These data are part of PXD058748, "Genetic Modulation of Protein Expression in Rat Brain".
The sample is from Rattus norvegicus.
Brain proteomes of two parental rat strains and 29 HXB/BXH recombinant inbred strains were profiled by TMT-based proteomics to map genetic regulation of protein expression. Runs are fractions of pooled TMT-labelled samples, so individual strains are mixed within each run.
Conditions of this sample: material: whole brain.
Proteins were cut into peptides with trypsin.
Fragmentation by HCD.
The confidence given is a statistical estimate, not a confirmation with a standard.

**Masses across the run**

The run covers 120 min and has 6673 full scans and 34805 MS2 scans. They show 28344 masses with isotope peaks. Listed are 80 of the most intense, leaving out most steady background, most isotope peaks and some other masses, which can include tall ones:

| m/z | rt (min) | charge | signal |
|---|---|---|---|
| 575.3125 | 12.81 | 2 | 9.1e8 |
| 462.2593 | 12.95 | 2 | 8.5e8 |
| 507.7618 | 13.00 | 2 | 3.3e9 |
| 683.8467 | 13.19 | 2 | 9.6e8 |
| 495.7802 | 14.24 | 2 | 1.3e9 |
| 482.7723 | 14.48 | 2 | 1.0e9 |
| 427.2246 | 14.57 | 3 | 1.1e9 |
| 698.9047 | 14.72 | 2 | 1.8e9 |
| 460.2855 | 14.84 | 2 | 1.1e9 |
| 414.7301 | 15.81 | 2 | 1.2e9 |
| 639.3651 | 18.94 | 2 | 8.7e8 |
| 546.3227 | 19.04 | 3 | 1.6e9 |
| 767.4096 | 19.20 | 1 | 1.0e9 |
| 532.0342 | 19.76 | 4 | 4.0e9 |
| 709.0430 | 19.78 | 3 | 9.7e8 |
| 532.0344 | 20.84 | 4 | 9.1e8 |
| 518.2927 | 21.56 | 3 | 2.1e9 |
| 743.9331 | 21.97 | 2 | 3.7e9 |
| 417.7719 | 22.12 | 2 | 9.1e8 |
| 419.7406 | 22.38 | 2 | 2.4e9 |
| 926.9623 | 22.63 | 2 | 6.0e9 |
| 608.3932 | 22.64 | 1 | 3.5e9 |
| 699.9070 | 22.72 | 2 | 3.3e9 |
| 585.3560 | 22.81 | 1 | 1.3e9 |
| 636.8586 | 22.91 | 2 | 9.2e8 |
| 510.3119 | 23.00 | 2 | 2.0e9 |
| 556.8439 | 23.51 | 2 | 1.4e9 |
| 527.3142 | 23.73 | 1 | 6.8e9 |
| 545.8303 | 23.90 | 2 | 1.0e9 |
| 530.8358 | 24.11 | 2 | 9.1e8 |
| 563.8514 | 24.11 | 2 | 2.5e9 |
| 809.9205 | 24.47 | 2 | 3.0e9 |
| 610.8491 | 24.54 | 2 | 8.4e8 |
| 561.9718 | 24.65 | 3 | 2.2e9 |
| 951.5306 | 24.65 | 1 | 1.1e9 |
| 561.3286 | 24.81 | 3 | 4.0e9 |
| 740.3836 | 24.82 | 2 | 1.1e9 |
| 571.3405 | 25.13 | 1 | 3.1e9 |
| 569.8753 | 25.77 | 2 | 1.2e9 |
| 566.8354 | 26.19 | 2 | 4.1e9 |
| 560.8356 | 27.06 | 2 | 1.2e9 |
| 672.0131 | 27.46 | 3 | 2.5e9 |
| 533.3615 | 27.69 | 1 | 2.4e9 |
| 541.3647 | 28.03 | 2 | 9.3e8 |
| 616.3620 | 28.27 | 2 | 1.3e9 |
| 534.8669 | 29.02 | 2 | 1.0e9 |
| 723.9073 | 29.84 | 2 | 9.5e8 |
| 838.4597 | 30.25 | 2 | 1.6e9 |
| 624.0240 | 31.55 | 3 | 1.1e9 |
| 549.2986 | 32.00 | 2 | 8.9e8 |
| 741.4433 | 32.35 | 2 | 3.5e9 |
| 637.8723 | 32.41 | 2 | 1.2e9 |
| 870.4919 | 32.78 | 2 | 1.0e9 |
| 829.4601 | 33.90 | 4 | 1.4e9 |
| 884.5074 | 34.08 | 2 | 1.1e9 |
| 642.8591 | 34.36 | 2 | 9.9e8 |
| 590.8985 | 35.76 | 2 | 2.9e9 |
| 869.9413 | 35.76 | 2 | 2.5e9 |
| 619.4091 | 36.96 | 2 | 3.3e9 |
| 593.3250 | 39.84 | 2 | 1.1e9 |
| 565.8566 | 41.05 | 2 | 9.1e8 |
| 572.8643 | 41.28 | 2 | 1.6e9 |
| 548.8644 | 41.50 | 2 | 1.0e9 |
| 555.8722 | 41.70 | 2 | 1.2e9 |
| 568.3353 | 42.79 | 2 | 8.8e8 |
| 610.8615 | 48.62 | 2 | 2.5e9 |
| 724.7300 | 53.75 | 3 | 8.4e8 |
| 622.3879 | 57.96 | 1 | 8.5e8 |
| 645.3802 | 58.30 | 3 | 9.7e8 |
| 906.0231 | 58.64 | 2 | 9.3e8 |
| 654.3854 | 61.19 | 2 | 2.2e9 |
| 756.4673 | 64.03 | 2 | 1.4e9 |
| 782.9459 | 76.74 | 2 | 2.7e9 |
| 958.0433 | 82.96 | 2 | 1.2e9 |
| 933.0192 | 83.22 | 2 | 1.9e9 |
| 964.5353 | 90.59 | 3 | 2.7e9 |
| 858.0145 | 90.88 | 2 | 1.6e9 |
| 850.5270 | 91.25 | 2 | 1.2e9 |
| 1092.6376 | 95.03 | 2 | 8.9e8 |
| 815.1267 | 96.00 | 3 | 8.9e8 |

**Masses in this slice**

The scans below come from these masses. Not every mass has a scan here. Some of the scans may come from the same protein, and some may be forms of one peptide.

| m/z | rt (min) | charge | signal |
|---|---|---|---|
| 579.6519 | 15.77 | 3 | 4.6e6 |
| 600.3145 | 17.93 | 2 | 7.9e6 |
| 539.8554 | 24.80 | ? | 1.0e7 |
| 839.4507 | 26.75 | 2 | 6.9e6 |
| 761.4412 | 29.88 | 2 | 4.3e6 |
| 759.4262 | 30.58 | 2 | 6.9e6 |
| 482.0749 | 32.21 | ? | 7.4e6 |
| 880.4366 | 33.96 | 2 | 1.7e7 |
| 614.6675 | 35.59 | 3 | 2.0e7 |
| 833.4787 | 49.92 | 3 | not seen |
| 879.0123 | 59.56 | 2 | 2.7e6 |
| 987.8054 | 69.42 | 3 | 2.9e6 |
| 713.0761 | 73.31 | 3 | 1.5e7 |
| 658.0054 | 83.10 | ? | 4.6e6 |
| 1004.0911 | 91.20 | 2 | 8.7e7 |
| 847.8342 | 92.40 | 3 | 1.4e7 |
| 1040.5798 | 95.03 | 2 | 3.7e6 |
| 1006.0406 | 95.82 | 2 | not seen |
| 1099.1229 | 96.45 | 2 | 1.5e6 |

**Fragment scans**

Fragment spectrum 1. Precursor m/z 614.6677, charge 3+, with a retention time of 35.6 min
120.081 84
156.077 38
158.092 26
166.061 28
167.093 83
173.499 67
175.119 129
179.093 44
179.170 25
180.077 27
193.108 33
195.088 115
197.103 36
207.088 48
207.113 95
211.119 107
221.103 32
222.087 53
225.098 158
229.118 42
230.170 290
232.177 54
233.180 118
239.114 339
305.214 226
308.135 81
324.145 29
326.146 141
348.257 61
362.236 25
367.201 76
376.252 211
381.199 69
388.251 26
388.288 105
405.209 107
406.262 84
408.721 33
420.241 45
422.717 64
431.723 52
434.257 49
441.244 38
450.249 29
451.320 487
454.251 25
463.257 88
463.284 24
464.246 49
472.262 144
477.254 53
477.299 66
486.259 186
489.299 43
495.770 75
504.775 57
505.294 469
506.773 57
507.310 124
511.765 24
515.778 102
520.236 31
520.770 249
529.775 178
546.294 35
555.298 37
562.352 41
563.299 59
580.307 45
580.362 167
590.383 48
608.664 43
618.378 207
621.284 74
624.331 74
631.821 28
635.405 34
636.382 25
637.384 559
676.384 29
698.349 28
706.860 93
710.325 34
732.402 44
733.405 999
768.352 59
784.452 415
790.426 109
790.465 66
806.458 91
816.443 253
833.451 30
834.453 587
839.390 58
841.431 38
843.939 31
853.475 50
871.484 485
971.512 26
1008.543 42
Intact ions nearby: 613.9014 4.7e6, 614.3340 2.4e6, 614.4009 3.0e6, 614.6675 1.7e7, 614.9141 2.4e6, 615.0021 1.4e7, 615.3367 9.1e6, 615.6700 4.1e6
Explained peaks:
| m/z | ion |
|---|---|
| 451.320 | y1 +K[TMTpro] |
| 580.362 | y2 +E |
| 637.384 | y3 +G |
| 784.452 | y4 +F |
| 871.484 | y5 +S |
| 1008.543 | y6 +H |
| 504.775 | y6 2+ |
| 555.298 | y7 2+ +T |
| 376.252 | b1 +[TMTpro]-A |
| 505.294 | b2 +E |
| 618.378 | b3 +I |
| 733.405 | b4 +D |
| 834.453 | b5 +T |
| 971.512 | b6 +H |
| 486.259 | b6 2+ |
| 529.775 | b7 2+ +S |
| 631.821 | b9 2+ +FG |
| 562.352 | y2-H2O |
| 853.475 | y5-H2O |
| 495.770 | y6-H2O 2+ |
| 546.294 | y7-H2O 2+ |
| 816.443 | b5-H2O |
| 477.254 | b6-H2O 2+ |
| 520.770 | b7-H2O 2+ |
| 348.257 | a1 |
| 477.299 | a2 |
| 590.383 | a3 |
| 806.458 | a5 |
| 608.664 | precursor-H2O 3+ |
| 197.103 | int HS-CO |
| 207.088 | int HS-H2O |
| 211.119 | int TH-CO |
| 221.103 | int TH-H2O |
| 225.098 | int HS |
| 229.118 | int ID |
| 239.114 | int TH |
| 308.135 | int THS-H2O |
| 326.146 | int THS |
| 120.081 | Imm-F |
| 305.214 | intact tag |
Peptide call: [TMTpro]-AEIDTHSFGEK[TMTpro], probability 99%

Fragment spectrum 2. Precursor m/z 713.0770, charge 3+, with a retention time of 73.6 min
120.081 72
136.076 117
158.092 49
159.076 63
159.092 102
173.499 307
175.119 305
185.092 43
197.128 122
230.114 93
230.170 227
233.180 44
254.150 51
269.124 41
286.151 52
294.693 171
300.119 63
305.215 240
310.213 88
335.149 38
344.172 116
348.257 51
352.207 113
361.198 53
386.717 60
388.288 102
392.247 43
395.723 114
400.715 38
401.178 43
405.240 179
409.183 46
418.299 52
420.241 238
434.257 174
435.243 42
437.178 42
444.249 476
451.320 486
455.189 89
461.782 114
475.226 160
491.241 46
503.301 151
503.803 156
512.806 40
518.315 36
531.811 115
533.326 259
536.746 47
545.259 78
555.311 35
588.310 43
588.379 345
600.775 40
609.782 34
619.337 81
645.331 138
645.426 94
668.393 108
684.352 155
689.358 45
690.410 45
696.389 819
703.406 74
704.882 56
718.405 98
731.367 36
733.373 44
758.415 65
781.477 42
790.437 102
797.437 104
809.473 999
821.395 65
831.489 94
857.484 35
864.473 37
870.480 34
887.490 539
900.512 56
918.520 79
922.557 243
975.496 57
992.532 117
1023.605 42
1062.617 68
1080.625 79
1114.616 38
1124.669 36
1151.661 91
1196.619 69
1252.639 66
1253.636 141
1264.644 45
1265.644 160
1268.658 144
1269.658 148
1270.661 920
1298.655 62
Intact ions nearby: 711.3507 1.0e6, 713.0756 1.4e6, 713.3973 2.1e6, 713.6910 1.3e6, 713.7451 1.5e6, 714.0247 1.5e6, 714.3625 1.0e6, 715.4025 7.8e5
Explained peaks:
| m/z | ion |
|---|---|
| 451.320 | y1 +K[TMTpro] |
| 588.379 | y2 +H |
| 294.693 | y2 2+ |
| 703.406 | y3 +D |
| 352.207 | y3 2+ |
| 790.437 | y4 +S |
| 395.723 | y4 2+ |
| 887.490 | y5 +P |
| 444.249 | y5 2+ |
| 1114.616 | y8 +GAV |
| 420.241 | b1 +[TMTpro]-D |
| 533.326 | b2 +L |
| 696.389 | b3 +Y |
| 809.473 | b4 +L |
| 922.557 | b5 +L |
| 1023.605 | b6 +T |
| 1080.625 | b7 +G |
| 1151.661 | b8 +A |
| 386.717 | y4-H2O 2+ |
| 435.243 | y5-H2O 2+ |
| 1062.617 | b7-H2O |
| 392.247 | a1 |
| 668.393 | a3 |
| 781.477 | a4 |
| 159.076 | int TG |
| 185.092 | int PS |
| 197.128 | int VP |
| 230.114 | int TGA |
| 300.119 | int PSD |
| 437.178 | int PSDH |
| 136.076 | Imm-Y |
| 305.215 | intact tag |
Peptide call: [TMTpro]-DLYLLTGAVPSDHK[TMTpro], probability 99%

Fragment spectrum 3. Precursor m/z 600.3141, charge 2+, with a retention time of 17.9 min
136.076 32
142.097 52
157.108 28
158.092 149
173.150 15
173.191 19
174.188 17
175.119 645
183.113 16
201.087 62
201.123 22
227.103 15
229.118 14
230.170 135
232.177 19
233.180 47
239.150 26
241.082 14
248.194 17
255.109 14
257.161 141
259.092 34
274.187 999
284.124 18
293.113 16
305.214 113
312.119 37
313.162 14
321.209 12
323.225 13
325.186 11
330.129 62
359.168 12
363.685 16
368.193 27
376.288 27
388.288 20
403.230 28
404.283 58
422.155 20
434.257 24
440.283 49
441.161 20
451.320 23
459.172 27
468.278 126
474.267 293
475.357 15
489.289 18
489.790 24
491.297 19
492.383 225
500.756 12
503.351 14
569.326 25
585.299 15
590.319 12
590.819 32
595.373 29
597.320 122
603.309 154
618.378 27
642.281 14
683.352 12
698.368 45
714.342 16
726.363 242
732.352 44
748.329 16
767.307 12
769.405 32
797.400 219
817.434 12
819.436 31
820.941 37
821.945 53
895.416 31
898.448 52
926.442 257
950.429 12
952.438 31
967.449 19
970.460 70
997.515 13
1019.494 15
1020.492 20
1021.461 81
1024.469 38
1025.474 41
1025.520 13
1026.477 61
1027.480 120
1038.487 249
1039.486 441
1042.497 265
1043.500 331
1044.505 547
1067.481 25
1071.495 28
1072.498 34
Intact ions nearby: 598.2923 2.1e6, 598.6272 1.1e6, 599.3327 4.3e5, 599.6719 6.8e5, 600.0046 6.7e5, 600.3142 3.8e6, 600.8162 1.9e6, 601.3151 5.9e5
Explained peaks:
| m/z | ion |
|---|---|
| 175.119 | y1 +R |
| 274.187 | y2 +V |
| 403.230 | y3 +E |
| 474.267 | y4 +A |
| 603.309 | y5 +E |
| 732.352 | y6 +E |
| 468.278 | b1 +[TMTpro]-Y |
| 597.320 | b2 +E |
| 726.363 | b3 +E |
| 797.400 | b4 +A |
| 926.442 | b5 +E |
| 157.108 | y1-H2O |
| 158.092 | y1-NH3 |
| 257.161 | y2-NH3 |
| 585.299 | y5-H2O |
| 714.342 | y6-H2O |
| 440.283 | a1 |
| 569.326 | a2 |
| 698.368 | a3 |
| 769.405 | a4 |
| 898.448 | a5 |
| 201.087 | int EA |
| 201.123 | int EV-CO |
| 229.118 | int EV |
| 241.082 | int EE-H2O |
| 259.092 | int EE |
| 312.119 | int EEA-H2O |
| 330.129 | int EEA |
| 459.172 | int EEAE |
| 136.076 | Imm-Y |
| 305.214 | intact tag |
Peptide call: [TMTpro]-YEEAEVR, probability 99%

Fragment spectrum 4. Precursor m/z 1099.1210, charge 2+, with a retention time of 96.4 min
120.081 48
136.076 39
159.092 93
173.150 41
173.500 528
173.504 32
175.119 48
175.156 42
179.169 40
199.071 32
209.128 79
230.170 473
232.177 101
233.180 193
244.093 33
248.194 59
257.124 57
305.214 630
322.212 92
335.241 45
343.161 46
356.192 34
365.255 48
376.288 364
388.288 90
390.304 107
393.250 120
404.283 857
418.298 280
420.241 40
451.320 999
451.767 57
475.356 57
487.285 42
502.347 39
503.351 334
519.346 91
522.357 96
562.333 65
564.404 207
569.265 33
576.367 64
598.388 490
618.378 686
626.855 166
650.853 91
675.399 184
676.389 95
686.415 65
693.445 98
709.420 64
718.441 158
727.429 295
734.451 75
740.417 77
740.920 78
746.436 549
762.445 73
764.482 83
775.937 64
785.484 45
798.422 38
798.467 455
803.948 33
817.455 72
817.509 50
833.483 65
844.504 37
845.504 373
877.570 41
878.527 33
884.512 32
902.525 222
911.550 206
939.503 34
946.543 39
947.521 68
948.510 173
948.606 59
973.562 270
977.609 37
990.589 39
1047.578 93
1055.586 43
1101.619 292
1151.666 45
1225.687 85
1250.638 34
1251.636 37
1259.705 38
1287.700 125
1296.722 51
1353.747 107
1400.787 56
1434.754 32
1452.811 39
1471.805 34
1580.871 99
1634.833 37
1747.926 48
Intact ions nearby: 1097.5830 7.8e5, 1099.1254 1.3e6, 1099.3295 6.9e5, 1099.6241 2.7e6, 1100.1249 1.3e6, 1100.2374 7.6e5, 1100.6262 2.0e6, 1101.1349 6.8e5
Explained peaks:
| m/z | ion |
|---|---|
| 451.320 | y1 +K[TMTpro] |
| 564.404 | y2 +L |
| 693.445 | y3 +E |
| 764.482 | y4 +A |
| 877.570 | y5 +L |
| 948.606 | y6 +A |
| 418.298 | b1 +[TMTpro]-L |
| 519.346 | b2 +T |
| 576.367 | b3 +G |
| 762.445 | b4 +W |
| 833.483 | b5 +A |
| 948.510 | b6 +D |
| 1047.578 | b7 +V |
| 390.304 | a1 |
| 734.451 | a4 |
| 159.092 | Imm-W |
| 305.214 | intact tag |
Peptide call: [TMTpro]-LTGWADVSDALAELK[TMTpro], probability 99%

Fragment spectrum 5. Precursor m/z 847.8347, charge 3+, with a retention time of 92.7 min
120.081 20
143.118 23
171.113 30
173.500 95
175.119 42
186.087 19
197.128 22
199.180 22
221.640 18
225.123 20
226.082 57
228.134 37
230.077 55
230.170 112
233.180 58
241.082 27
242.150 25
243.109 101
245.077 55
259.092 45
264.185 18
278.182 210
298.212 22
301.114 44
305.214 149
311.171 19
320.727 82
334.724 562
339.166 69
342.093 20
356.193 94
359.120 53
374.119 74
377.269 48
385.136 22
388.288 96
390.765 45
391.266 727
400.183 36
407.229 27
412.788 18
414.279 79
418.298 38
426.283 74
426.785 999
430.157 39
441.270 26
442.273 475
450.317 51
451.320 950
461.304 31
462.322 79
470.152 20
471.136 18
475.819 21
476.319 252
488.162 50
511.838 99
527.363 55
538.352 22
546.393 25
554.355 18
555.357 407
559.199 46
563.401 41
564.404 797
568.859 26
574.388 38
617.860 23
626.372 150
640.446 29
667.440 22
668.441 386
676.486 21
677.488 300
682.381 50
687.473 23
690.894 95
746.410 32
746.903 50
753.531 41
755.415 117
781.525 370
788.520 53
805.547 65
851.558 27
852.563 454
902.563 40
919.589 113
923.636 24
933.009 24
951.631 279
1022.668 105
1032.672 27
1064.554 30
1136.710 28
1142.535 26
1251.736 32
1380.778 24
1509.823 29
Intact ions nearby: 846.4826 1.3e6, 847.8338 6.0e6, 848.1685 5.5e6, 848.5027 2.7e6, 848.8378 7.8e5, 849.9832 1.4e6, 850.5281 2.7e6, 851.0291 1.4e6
Explained peaks:
| m/z | ion |
|---|---|
| 451.320 | y1 +K[TMTpro] |
| 564.404 | y2 +L |
| 677.488 | y3 +L |
| 805.547 | y4 +Q |
| 919.589 | y5 +N |
| 1032.672 | y6 +L |
| 442.273 | b1 +[TMTpro]-H |
| 221.640 | b1 2+ |
| 555.357 | b2 +I |
| 278.182 | b2 2+ |
| 668.441 | b3 +L |
| 334.724 | b3 2+ |
| 781.525 | b4 +L |
| 391.266 | b4 2+ |
| 852.563 | b5 +A |
| 426.785 | b5 2+ |
| 951.631 | b6 +V |
| 476.319 | b6 2+ |
| 1022.668 | b7 +A |
| 511.838 | b7 2+ |
| 1136.710 | b8 +N |
| 568.859 | b8 2+ |
| 1251.736 | b9 +D |
| 626.372 | b9 2+ |
| 1380.778 | b10 +E |
| 690.894 | b10 2+ |
| 1509.823 | b11 +E |
| 755.415 | b11 2+ |
| 933.009 | b14 2+ +LNQ |
| 546.393 | y2-H2O |
| 788.520 | y4-NH3 |
| 902.563 | y5-NH3 |
| 617.860 | b9-NH3 2+ |
| 682.381 | b10-NH3 2+ |
| 746.410 | b11-H2O 2+ |
| 746.903 | b11-NH3 2+ |
| 414.279 | a1 |
| 527.363 | a2 |
| 640.446 | a3 |
| 753.531 | a4 |
| 923.636 | a6 |
| 143.118 | int AV-CO |
| 171.113 | int AV |
| 186.087 | int AN |
| 228.134 | int LN |
| 230.077 | int ND |
| 241.082 | int EE-H2O |
| 242.150 | int QL |
| 243.109 | int NQ |
| 245.077 | int DE |
| 259.092 | int EE |
| 298.212 | int LLA |
| 301.114 | int AND |
| 356.193 | int LNQ |
| 359.120 | int NDE |
| 374.119 | int DEE |
| 400.183 | int VAND |
| 430.157 | int ANDE |
| 488.162 | int NDEE |
| 305.214 | intact tag |
Peptide call: [TMTpro]-HILLAVANDEELNQLLK[TMTpro], probability 99%

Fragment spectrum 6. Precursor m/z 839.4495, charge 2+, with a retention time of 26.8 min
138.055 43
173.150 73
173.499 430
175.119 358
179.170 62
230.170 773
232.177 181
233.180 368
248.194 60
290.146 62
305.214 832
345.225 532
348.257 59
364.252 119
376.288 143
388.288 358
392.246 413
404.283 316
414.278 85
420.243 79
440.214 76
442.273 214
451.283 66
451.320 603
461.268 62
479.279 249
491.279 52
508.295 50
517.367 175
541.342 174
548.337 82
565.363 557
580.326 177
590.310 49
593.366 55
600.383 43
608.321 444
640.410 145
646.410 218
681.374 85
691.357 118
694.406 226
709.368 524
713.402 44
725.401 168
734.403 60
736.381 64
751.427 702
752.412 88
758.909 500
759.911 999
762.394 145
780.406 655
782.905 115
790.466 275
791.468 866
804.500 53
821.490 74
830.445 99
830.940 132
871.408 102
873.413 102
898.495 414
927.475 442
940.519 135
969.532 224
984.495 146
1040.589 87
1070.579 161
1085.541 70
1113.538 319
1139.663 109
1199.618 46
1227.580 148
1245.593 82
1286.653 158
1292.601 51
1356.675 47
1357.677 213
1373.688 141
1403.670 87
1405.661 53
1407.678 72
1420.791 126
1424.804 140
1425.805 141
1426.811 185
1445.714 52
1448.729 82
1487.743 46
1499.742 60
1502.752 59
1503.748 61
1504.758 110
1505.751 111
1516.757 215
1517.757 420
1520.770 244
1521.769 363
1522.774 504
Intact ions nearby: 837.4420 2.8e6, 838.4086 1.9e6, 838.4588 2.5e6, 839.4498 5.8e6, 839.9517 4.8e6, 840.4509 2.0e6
Explained peaks:
| m/z | ion |
|---|---|
| 451.320 | y1 +K[TMTpro] |
| 565.363 | y2 +N |
| 694.406 | y3 +E |
| 751.427 | y4 +G |
| 898.495 | y5 +F |
| 969.532 | y6 +A |
| 1070.579 | y7 +T |
| 1199.618 | y8 +E |
| 1286.653 | y9 +S |
| 392.246 | b1 +[TMTpro]-S |
| 479.279 | b2 +S |
| 608.321 | b3 +E |
| 709.368 | b4 +T |
| 780.406 | b5 +A |
| 927.475 | b6 +F |
| 984.495 | b7 +G |
| 1113.538 | b8 +E |
| 1227.580 | b9 +N |
| 548.337 | y2-NH3 |
| 734.403 | y4-NH3 |
| 461.268 | b2-H2O |
| 590.310 | b3-H2O |
| 691.357 | b4-H2O |
| 762.394 | b5-H2O |
| 364.252 | a1 |
| 451.283 | a2 |
| 580.326 | a3 |
| 681.374 | a4 |
| 752.412 | a5 |
| 1085.541 | a8 |
| 830.445 | precursor-H2O 2+ |
| 830.940 | precursor-NH3 2+ |
| 305.214 | intact tag |
Peptide call: [TMTpro]-SSETAFGENK[TMTpro], probability 99%

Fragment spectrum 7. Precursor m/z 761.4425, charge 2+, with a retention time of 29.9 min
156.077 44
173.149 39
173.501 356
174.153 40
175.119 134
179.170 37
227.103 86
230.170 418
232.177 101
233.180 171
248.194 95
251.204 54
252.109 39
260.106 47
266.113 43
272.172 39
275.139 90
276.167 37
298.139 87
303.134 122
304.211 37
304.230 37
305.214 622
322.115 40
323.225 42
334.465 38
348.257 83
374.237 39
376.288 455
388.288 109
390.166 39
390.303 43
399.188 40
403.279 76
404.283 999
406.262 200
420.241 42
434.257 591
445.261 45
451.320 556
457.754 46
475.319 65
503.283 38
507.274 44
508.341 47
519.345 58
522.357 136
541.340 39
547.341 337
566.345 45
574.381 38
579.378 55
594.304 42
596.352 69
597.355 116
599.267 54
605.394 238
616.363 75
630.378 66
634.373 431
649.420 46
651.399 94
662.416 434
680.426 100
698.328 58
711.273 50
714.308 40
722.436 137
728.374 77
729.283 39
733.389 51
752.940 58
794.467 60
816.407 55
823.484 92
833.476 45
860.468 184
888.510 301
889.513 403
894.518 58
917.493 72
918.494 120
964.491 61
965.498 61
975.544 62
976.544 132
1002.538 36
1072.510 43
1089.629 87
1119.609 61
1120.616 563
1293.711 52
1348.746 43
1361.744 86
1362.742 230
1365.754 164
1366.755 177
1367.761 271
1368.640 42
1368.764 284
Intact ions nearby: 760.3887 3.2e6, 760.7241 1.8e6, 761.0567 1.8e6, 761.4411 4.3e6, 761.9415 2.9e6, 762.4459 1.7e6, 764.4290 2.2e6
Explained peaks:
| m/z | ion |
|---|---|
| 451.320 | y1 +K[TMTpro] |
| 508.341 | y2 +G |
| 605.394 | y3 +P |
| 662.416 | y4 +G |
| 888.510 | y6 +PE |
| 975.544 | y7 +S |
| 434.257 | b1 +[TMTpro]-E |
| 547.341 | b2 +L |
| 634.373 | b3 +S |
| 860.468 | b5 +PE |
| 917.493 | b6 +G |
| 616.363 | b3-H2O |
| 406.262 | a1 |
| 519.345 | a2 |
| 305.214 | intact tag |
Peptide call: [TMTpro]-ELSPEGPGK[TMTpro], probability 99%

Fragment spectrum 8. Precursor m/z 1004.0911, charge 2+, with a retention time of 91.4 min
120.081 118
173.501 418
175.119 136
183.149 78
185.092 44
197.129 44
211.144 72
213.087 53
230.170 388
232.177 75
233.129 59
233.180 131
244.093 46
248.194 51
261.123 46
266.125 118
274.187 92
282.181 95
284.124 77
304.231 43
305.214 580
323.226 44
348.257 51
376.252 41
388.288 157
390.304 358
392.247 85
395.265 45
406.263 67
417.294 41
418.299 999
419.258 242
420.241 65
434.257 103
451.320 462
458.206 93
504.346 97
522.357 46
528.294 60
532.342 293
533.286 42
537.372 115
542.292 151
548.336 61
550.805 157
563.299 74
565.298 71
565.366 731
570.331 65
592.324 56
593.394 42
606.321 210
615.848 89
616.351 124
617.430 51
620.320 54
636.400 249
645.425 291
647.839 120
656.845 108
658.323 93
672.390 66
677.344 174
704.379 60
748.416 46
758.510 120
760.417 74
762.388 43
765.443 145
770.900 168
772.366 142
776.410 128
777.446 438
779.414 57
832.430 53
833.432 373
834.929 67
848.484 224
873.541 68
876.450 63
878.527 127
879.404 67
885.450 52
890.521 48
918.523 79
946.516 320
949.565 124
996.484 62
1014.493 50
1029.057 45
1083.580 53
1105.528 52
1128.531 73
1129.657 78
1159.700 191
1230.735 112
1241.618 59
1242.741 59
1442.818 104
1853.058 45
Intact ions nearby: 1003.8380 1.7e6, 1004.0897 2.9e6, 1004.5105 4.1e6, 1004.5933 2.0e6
Explained peaks:
| m/z | ion |
|---|---|
| 451.320 | y1 +K[TMTpro] |
| 636.400 | y3 +AN |
| 765.443 | y4 +E |
| 878.527 | y5 +L |
| 949.565 | y6 +A |
| 1159.700 | y8 +PL |
| 1230.735 | y9 +A |
| 418.299 | b1 +[TMTpro]-L |
| 565.366 | b2 +F |
| 777.446 | b4 +PD |
| 848.484 | b5 +A |
| 1129.657 | b8 +PLA |
| 1242.741 | b9 +L |
| 1442.818 | b11 +EA |
| 548.336 | y2-NH3 |
| 748.416 | y4-NH3 |
| 390.304 | a1 |
| 537.372 | a2 |
| 282.181 | int APL |
| 284.124 | int PDA |
| 395.265 | int PLAL |
| 565.298 | int PDAPLA |
| 120.081 | Imm-F |
| 305.214 | intact tag |
Peptide call: [TMTpro]-LFPDAPLALEANK[TMTpro], probability 99%

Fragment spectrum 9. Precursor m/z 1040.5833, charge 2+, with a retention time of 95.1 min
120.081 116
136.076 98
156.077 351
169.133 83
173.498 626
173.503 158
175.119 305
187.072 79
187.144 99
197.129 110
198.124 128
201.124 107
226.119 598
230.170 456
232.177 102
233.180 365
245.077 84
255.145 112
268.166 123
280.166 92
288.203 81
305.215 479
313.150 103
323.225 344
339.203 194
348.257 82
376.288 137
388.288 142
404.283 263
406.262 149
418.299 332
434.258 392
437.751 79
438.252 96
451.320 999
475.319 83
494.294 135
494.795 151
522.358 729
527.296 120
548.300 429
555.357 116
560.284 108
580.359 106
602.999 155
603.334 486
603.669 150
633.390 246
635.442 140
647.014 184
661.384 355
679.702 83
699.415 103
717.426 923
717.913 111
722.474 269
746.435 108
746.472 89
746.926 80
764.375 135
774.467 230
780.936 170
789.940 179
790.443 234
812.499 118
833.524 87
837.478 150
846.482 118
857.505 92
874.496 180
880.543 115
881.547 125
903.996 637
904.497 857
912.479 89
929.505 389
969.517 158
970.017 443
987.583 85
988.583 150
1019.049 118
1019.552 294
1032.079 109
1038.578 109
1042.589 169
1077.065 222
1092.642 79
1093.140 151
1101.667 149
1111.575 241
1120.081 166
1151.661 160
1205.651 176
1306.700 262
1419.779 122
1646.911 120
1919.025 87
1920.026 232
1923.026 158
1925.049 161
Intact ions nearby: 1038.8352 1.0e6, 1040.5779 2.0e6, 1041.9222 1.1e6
Explained peaks:
| m/z | ion |
|---|---|
| 175.119 | y1 +R |
| 288.203 | y2 +L |
| 717.426 | y6 |
| 929.505 | y8 +PD |
| 1042.589 | y9 +L |
| 1205.651 | y10 +Y |
| 603.334 | y10 2+ |
| 1306.700 | y11 +T |
| 1419.779 | y12 +L |
| 1646.911 | y14 +NL |
| 434.258 | b1 +[TMTpro]-E |
| 548.300 | b2 +N |
| 661.384 | b3 +L |
| 774.467 | b4 +L |
| 1038.578 | b6 +TY |
| 1151.661 | b7 +L |
| 699.415 | y6-H2O |
| 912.479 | y8-NH3 |
| 857.505 | b5-H2O |
| 406.262 | a1 |
| 633.390 | a3 |
| 746.472 | a4 |
| 1032.079 | precursor-NH3 2+ |
| 136.076 | Imm-Y |
| 305.215 | intact tag |
Peptide call: [TMTpro]-ENLLTYLPDSLTQLR, probability 99%

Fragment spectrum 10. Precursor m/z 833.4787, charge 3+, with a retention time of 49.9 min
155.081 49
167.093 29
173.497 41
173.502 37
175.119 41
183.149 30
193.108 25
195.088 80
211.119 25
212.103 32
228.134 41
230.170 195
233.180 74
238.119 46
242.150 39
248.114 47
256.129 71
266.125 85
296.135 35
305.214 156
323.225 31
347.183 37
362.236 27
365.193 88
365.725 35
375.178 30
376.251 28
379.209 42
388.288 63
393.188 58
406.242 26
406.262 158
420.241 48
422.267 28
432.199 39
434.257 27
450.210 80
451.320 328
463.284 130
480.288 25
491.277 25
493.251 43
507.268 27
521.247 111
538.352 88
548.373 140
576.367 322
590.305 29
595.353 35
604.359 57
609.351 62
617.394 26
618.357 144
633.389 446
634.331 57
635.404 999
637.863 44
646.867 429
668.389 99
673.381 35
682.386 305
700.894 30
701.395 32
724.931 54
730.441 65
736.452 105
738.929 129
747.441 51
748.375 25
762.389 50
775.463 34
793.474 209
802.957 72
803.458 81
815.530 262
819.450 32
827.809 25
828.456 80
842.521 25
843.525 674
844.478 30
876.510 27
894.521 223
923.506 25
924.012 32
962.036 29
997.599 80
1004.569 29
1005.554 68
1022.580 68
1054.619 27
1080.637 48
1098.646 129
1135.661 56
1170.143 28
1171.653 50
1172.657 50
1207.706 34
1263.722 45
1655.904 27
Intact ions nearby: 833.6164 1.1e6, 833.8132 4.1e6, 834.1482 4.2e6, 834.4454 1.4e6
Explained peaks:
| m/z | ion |
|---|---|
| 451.320 | y1 +K[TMTpro] |
| 538.352 | y2 +S |
| 635.404 | y3 +P |
| 736.452 | y4 +T |
| 793.474 | y5 +G |
| 894.521 | y6 +T |
| 1022.580 | y7 +Q |
| 1135.661 | y8 +L |
| 1263.722 | y10 +GA |
| 700.894 | y11 2+ +H |
| 1655.904 | y14 +PGT |
| 828.456 | y14 2+ |
| 962.036 | y17 2+ +GPL |
| 406.262 | b1 +[TMTpro]-T |
| 463.284 | b2 +G |
| 576.367 | b3 +L |
| 633.389 | b4 +G |
| 730.441 | b5 +P |
| 843.525 | b6 +L |
| 997.599 | b8 +PG |
| 1098.646 | b9 +T |
| 618.357 | b10 2+ +H |
| 646.867 | b11 2+ +G |
| 682.386 | b12 2+ +A |
| 738.929 | b13 2+ +L |
| 802.957 | b14 2+ +Q |
| 617.394 | y3-H2O |
| 775.463 | y5-H2O |
| 876.510 | y6-H2O |
| 1004.569 | y7-H2O |
| 1005.554 | y7-NH3 |
| 819.450 | y14-H2O 2+ |
| 1080.637 | b9-H2O |
| 609.351 | b10-H2O 2+ |
| 637.863 | b11-H2O 2+ |
| 673.381 | b12-H2O 2+ |
| 844.478 | b15-H2O 2+ |
| 923.506 | b17-H2O 2+ |
| 548.373 | a3 |
| 815.530 | a6 |
| 827.809 | precursor-NH3 3+ |
| 155.081 | int GP |
| 167.093 | int HG-CO |
| 195.088 | int HG |
| 228.134 | int GLG |
| 238.119 | int PGT-H2O |
| 242.150 | int LQ |
| 256.129 | int PGT |
| 266.125 | int HGA |
| 296.135 | int GTH |
| 379.209 | int HGAL |
| 393.188 | int PGTH |
| 450.210 | int PGTHG |
| 521.247 | int PGTHGA |
| 305.214 | intact tag |
| 701.395 | y11 2+ 13C |
| 803.458 | b14 2+ 13C |
| 924.012 | b17-H2O 2+ 13C |
Peptide call: [TMTpro]-TGLGPLPGTHGALQTGTPSK[TMTpro], probability 99%

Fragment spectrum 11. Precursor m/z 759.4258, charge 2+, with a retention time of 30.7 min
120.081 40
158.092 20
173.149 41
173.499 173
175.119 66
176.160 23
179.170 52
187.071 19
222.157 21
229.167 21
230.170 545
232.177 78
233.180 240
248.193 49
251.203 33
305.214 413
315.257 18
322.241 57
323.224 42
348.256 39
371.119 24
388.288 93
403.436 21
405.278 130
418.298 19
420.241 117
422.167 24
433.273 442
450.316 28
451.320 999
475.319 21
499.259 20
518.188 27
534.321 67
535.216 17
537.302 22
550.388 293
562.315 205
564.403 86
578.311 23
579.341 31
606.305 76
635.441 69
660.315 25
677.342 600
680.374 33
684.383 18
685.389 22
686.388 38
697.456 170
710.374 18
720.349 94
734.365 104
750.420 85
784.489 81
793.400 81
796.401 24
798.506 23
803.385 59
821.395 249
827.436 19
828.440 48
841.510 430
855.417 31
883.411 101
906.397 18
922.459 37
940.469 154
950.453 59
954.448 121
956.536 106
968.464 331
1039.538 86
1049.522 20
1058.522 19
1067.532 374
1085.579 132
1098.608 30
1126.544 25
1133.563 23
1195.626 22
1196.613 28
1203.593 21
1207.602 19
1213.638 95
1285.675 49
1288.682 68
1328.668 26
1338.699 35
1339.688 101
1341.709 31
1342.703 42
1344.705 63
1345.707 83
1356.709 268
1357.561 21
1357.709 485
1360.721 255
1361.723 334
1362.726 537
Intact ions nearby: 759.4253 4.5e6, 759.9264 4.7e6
Explained peaks:
| m/z | ion |
|---|---|
| 451.320 | y1 +K[TMTpro] |
| 550.388 | y2 +V |
| 697.456 | y3 +F |
| 784.489 | y4 +S |
| 841.510 | y5 +G |
| 956.536 | y6 +D |
| 1085.579 | y7 +E |
| 433.273 | b1 +[TMTpro]-Q |
| 562.315 | b2 +E |
| 677.342 | b3 +D |
| 734.365 | b4 +G |
| 821.395 | b5 +S |
| 968.464 | b6 +F |
| 1067.532 | b7 +V |
| 660.315 | b3-NH3 |
| 803.385 | b5-H2O |
| 950.453 | b6-H2O |
| 1049.522 | b7-H2O |
| 405.278 | a1 |
| 534.321 | a2 |
| 793.400 | a5 |
| 940.469 | a6 |
| 1039.538 | a7 |
| 750.420 | precursor-H2O 2+ |
| 120.081 | Imm-F |
| 305.214 | intact tag |
Peptide call: [TMTpro]-QEDGSFVK[TMTpro], probability 99%

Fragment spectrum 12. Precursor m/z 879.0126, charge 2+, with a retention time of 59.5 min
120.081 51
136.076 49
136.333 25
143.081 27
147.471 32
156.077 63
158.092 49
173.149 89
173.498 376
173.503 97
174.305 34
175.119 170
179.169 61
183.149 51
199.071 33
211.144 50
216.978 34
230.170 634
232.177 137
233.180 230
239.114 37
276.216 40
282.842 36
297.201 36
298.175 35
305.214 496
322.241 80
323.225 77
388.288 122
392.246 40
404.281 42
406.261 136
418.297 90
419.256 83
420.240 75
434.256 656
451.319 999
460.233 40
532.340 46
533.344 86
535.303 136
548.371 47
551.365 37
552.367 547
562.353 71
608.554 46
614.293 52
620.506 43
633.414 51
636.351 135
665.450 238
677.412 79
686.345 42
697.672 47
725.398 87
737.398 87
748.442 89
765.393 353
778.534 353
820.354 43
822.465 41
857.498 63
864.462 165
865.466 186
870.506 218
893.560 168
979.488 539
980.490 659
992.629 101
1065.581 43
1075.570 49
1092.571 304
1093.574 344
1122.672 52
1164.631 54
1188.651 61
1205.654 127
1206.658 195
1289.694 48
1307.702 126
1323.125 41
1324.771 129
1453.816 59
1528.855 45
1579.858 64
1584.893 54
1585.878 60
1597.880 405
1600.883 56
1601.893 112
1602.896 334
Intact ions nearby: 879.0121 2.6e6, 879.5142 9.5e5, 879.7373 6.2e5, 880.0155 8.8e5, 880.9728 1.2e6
Explained peaks:
| m/z | ion |
|---|---|
| 451.319 | y1 +K[TMTpro] |
| 552.367 | y2 +T |
| 665.450 | y3 +L |
| 778.534 | y4 +L |
| 893.560 | y5 +D |
| 992.629 | y6 +V |
| 434.256 | b1 +[TMTpro]-E |
| 535.303 | b2 +T |
| 636.351 | b3 +T |
| 765.393 | b4 +E |
| 864.462 | b5 +V |
| 979.488 | b6 +D |
| 1092.571 | b7 +L |
| 1205.654 | b8 +L |
| 406.261 | a1 |
| 737.398 | a4 |
| 870.506 | precursor-NH3 2+ |
| 305.214 | intact tag |
| 980.490 | b6 13C |
| 1093.574 | b7 13C |
Peptide call: [TMTpro]-ETTEVDLLTK[TMTpro], probability 99%

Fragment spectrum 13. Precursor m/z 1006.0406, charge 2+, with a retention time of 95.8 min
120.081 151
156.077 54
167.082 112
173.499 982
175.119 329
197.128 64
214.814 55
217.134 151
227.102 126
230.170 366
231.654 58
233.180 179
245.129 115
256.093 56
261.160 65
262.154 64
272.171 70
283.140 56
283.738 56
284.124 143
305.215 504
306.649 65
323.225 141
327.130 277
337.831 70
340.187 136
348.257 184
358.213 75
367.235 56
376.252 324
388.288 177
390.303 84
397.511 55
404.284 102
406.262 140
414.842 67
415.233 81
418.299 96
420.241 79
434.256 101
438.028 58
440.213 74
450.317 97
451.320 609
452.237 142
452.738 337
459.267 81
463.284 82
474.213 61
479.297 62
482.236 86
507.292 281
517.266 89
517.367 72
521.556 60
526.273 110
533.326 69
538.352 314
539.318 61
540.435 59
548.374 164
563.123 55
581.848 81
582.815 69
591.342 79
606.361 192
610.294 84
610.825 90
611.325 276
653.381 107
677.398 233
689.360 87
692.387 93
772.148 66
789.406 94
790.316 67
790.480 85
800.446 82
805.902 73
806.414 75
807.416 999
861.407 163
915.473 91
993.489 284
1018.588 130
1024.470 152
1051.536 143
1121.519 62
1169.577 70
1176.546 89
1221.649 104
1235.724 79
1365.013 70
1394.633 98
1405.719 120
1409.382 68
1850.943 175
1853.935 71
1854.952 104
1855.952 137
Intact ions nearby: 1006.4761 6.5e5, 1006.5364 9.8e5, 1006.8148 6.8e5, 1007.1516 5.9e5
Explained peaks:
| m/z | ion |
|---|---|
| 175.119 | y1 +R |
| 482.236 | y4 +YSG |
| 610.294 | y5 +Q |
| 993.489 | y8 +VFH |
| 1405.719 | y12 |
| 376.252 | b1 +[TMTpro]-A |
| 507.292 | b2 +M |
| 606.361 | b3 +V |
| 677.398 | b4 +A |
| 790.480 | b5 +L |
| 1018.588 | b7 +ID |
| 692.387 | b10-H2O 2+ |
| 348.257 | a1 |
| 479.297 | a2 |
| 120.081 | Imm-F |
| 305.215 | intact tag |
Peptide call: [TMTpro]-AMVALIDVFHQYSGR, probability 99%

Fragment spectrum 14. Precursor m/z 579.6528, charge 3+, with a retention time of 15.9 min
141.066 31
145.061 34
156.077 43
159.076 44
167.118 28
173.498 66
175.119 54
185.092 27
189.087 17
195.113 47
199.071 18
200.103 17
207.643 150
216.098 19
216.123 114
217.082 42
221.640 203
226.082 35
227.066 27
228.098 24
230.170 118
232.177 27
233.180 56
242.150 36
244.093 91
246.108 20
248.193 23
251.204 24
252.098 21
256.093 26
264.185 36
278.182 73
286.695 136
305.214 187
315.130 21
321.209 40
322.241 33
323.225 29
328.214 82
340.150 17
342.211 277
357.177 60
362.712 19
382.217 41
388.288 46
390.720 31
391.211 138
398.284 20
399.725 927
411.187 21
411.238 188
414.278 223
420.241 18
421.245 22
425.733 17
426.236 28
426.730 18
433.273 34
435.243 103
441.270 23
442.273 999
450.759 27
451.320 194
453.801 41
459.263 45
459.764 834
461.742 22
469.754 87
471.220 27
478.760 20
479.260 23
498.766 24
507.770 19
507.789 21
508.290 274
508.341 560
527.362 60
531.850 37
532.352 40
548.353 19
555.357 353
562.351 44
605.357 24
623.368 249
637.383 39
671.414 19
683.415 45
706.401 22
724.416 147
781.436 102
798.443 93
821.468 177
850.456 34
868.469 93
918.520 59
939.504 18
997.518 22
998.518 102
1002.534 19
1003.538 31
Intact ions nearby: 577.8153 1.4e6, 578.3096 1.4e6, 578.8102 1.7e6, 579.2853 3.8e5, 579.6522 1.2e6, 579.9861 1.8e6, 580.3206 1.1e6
Explained peaks:
| m/z | ion |
|---|---|
| 451.320 | y1 +K[TMTpro] |
| 508.341 | y2 +G |
| 623.368 | y3 +D |
| 724.416 | y4 +T |
| 362.712 | y4 2+ |
| 781.436 | y5 +G |
| 868.469 | y6 +S |
| 939.504 | y7 +A |
| 442.273 | b1 +[TMTpro]-H |
| 221.640 | b1 2+ |
| 555.357 | b2 +L |
| 278.182 | b2 2+ |
| 683.415 | b3 +Q |
| 342.211 | b3 2+ |
| 798.443 | b4 +D |
| 399.725 | b4 2+ |
| 435.243 | b5 2+ +A |
| 478.760 | b6 2+ +S |
| 605.357 | y3-H2O |
| 706.401 | y4-H2O |
| 382.217 | y5-H2O 2+ |
| 850.456 | y6-H2O |
| 425.733 | y6-H2O 2+ |
| 461.742 | y7-NH3 2+ |
| 390.720 | b4-H2O 2+ |
| 391.211 | b4-NH3 2+ |
| 426.236 | b5-H2O 2+ |
| 426.730 | b5-NH3 2+ |
| 469.754 | b6-H2O 2+ |
| 414.278 | a1 |
| 527.362 | a2 |
| 141.066 | int AS-H2O |
| 145.061 | int SG |
| 159.076 | int AS |
| 189.087 | int TD-CO |
| 199.071 | int TD-H2O |
| 216.098 | int ASG |
| 217.082 | int TD |
| 228.098 | int SGT-H2O |
| 242.150 | int LQ |
| 244.093 | int QD |
| 246.108 | int SGT |
| 315.130 | int QDA |
| 357.177 | int LQD |
| 305.214 | intact tag |
| 479.260 | b6 2+ 13C |
Peptide call: [TMTpro]-HLQDASGTDGK[TMTpro], probability 99%

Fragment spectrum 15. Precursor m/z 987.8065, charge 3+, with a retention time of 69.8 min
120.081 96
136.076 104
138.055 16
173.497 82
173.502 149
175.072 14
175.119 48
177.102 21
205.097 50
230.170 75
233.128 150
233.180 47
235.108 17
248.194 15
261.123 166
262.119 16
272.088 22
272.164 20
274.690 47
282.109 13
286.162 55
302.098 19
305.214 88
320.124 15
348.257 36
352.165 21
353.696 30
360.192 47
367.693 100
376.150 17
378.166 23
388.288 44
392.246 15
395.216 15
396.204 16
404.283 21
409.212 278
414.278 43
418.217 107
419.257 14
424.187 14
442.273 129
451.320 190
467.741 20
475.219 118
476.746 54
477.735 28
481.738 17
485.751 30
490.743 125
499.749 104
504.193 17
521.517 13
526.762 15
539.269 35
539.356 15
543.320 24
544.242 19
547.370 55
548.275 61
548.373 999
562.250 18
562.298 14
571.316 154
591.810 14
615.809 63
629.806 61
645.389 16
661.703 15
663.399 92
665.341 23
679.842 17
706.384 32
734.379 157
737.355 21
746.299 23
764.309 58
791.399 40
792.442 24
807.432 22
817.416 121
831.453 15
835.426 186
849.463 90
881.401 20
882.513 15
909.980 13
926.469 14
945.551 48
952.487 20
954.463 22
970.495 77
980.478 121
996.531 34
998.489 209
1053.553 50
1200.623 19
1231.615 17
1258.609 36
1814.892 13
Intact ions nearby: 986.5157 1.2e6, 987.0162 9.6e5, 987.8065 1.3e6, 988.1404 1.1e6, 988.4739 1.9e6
Explained peaks:
| m/z | ion |
|---|---|
| 451.320 | y1 +K[TMTpro] |
| 548.373 | y2 +P |
| 274.690 | y2 2+ |
| 663.399 | y3 +D |
| 792.442 | y4 +E |
| 849.463 | y5 +G |
| 996.531 | y6 +F |
| 1053.553 | y7 +G |
| 1200.623 | y8 +F |
| 442.273 | b1 +[TMTpro]-H |
| 571.316 | b2 +E |
| 286.162 | b2 2+ |
| 734.379 | b3 +Y |
| 367.693 | b3 2+ |
| 835.426 | b4 +T |
| 418.217 | b4 2+ |
| 998.489 | b5 +Y |
| 499.749 | b5 2+ |
| 548.275 | b6 2+ +P |
| 1258.609 | b7 +Y |
| 629.806 | b7 2+ |
| 881.401 | b12 2+ |
| 645.389 | y3-H2O |
| 831.453 | y5-H2O |
| 591.810 | y8-H2O 2+ |
| 817.416 | b4-H2O |
| 409.212 | b4-H2O 2+ |
| 980.478 | b5-H2O |
| 490.743 | b5-H2O 2+ |
| 539.269 | b6-H2O 2+ |
| 414.278 | a1 |
| 543.320 | a2 |
| 706.384 | a3 |
| 807.432 | a4 |
| 970.495 | a5 |
| 175.072 | int SS |
| 177.102 | int FG-CO |
| 205.097 | int FG |
| 233.128 | int YP-CO |
| 261.123 | int YP |
| 262.119 | int GFG |
| 302.098 | int GED |
| 320.124 | int DFG |
| 352.165 | int FGF |
| 360.192 | int PYV |
| 378.166 | int YVD |
| 424.187 | int YPY |
| 475.219 | int PYVD |
| 562.250 | int PYVDS |
| 120.081 | Imm-F |
| 136.076 | Imm-Y |
| 305.214 | intact tag |
Peptide call: [TMTpro]-HEYTYPYVDSSDFGFGEDPK[TMTpro], probability 99%

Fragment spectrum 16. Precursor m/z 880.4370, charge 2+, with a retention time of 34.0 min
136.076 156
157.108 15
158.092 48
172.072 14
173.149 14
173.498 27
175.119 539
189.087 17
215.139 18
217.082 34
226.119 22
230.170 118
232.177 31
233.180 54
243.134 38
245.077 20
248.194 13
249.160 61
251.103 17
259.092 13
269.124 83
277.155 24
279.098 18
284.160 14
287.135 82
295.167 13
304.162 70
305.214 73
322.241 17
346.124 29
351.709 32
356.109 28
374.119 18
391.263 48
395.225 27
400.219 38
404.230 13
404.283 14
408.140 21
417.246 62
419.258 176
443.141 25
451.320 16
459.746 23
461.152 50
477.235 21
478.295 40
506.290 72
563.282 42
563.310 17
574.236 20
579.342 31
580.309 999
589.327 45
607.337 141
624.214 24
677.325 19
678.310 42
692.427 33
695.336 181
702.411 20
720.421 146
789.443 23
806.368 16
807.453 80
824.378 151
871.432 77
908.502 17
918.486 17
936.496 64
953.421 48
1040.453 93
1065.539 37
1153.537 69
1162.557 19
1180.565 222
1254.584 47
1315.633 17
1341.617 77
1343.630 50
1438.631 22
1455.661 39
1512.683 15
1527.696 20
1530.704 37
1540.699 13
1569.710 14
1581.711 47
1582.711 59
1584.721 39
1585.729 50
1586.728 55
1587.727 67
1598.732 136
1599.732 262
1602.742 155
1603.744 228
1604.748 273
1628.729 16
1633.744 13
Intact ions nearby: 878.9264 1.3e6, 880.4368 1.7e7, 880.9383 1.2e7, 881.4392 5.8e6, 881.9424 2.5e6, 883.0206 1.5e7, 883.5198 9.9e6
Explained peaks:
| m/z | ion |
|---|---|
| 175.119 | y1 +R |
| 304.162 | y2 +E |
| 417.246 | y3 +I |
| 580.309 | y4 +Y |
| 695.336 | y5 +D |
| 824.378 | y6 +E |
| 953.421 | y7 +E |
| 1040.453 | y8 +S |
| 1153.537 | y9 +L |
| 1254.584 | y10 +T |
| 1341.617 | y11 +S |
| 419.258 | b1 +[TMTpro]-N |
| 506.290 | b2 +S |
| 607.337 | b3 +T |
| 720.421 | b4 +L |
| 807.453 | b5 +S |
| 936.496 | b6 +E |
| 1065.539 | b7 +E |
| 1180.565 | b8 +D |
| 1343.630 | b9 +Y |
| 157.108 | y1-H2O |
| 158.092 | y1-NH3 |
| 287.135 | y2-NH3 |
| 400.219 | y3-NH3 |
| 563.282 | y4-NH3 |
| 677.325 | y5-H2O |
| 678.310 | y5-NH3 |
| 806.368 | y6-H2O |
| 589.327 | b3-H2O |
| 702.411 | b4-H2O |
| 789.443 | b5-H2O |
| 918.486 | b6-H2O |
| 1162.557 | b8-H2O |
| 391.263 | a1 |
| 478.295 | a2 |
| 579.342 | a3 |
| 692.427 | a4 |
| 908.502 | a6 |
| 1315.633 | a9 |
| 871.432 | precursor-H2O 2+ |
| 189.087 | int ST |
| 215.139 | int TL |
| 217.082 | int SE |
| 243.134 | int IE |
| 245.077 | int ED |
| 249.160 | int YI-CO |
| 251.103 | int DY-CO |
| 259.092 | int EE |
| 277.155 | int YI |
| 279.098 | int DY |
| 346.124 | int SEE |
| 356.109 | int EED-H2O |
| 374.119 | int EED |
| 408.140 | int EDY |
| 461.152 | int SEED |
| 136.076 | Imm-Y |
| 305.214 | intact tag |
Peptide call: [TMTpro]-NSTLSEEDYIER, probability 99%

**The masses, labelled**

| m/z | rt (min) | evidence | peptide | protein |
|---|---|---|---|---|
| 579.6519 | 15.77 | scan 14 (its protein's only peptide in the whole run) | [TMTpro]-HLQDASGTDGK[TMTpro] | Gpr108 (rests on one peptide) |
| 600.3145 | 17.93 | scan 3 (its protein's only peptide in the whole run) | [TMTpro]-YEEAEVR | Usp8 (rests on one peptide) |
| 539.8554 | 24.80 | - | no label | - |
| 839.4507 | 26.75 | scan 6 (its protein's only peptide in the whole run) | [TMTpro]-SSETAFGENK[TMTpro] | Azi2 (rests on one peptide) |
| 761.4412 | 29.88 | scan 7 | [TMTpro]-ELSPEGPGK[TMTpro] | Scrib |
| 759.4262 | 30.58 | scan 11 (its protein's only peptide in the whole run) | [TMTpro]-QEDGSFVK[TMTpro] | Tyro3 (rests on one peptide) |
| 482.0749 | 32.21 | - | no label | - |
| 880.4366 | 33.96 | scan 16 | [TMTpro]-NSTLSEEDYIER | Bnip3 |
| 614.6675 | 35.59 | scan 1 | [TMTpro]-AEIDTHSFGEK[TMTpro] | Bnip3 |
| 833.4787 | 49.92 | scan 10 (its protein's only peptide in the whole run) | [TMTpro]-TGLGPLPGTHGALQTGTPSK[TMTpro] | Inpp5j (rests on one peptide) |
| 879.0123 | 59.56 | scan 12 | [TMTpro]-ETTEVDLLTK[TMTpro] | Abcf2 |
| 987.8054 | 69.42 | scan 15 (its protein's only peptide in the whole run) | [TMTpro]-HEYTYPYVDSSDFGFGEDPK[TMTpro] | Spred2 (rests on one peptide) |
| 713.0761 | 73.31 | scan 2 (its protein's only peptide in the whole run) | [TMTpro]-DLYLLTGAVPSDHK[TMTpro] | Endod1 (rests on one peptide) |
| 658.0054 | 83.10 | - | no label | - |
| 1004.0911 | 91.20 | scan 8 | [TMTpro]-LFPDAPLALEANK[TMTpro] | Ilf3 |
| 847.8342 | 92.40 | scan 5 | [TMTpro]-HILLAVANDEELNQLLK[TMTpro] | Macroh2a2 |
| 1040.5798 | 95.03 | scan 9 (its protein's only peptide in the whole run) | [TMTpro]-ENLLTYLPDSLTQLR | Lrrc1 (rests on one peptide) |
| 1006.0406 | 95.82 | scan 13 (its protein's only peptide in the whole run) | [TMTpro]-AMVALIDVFHQYSGR | S100b (rests on one peptide) |
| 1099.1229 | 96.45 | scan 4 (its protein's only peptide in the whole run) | [TMTpro]-LTGWADVSDALAELK[TMTpro] | Slc2a4 (rests on one peptide) |

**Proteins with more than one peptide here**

- Scans 1 and 16: 2 peptides of BCL2 interacting protein 3 (Bnip3, Q9ET45). These scans cover residues 73-95 of its 187 residues.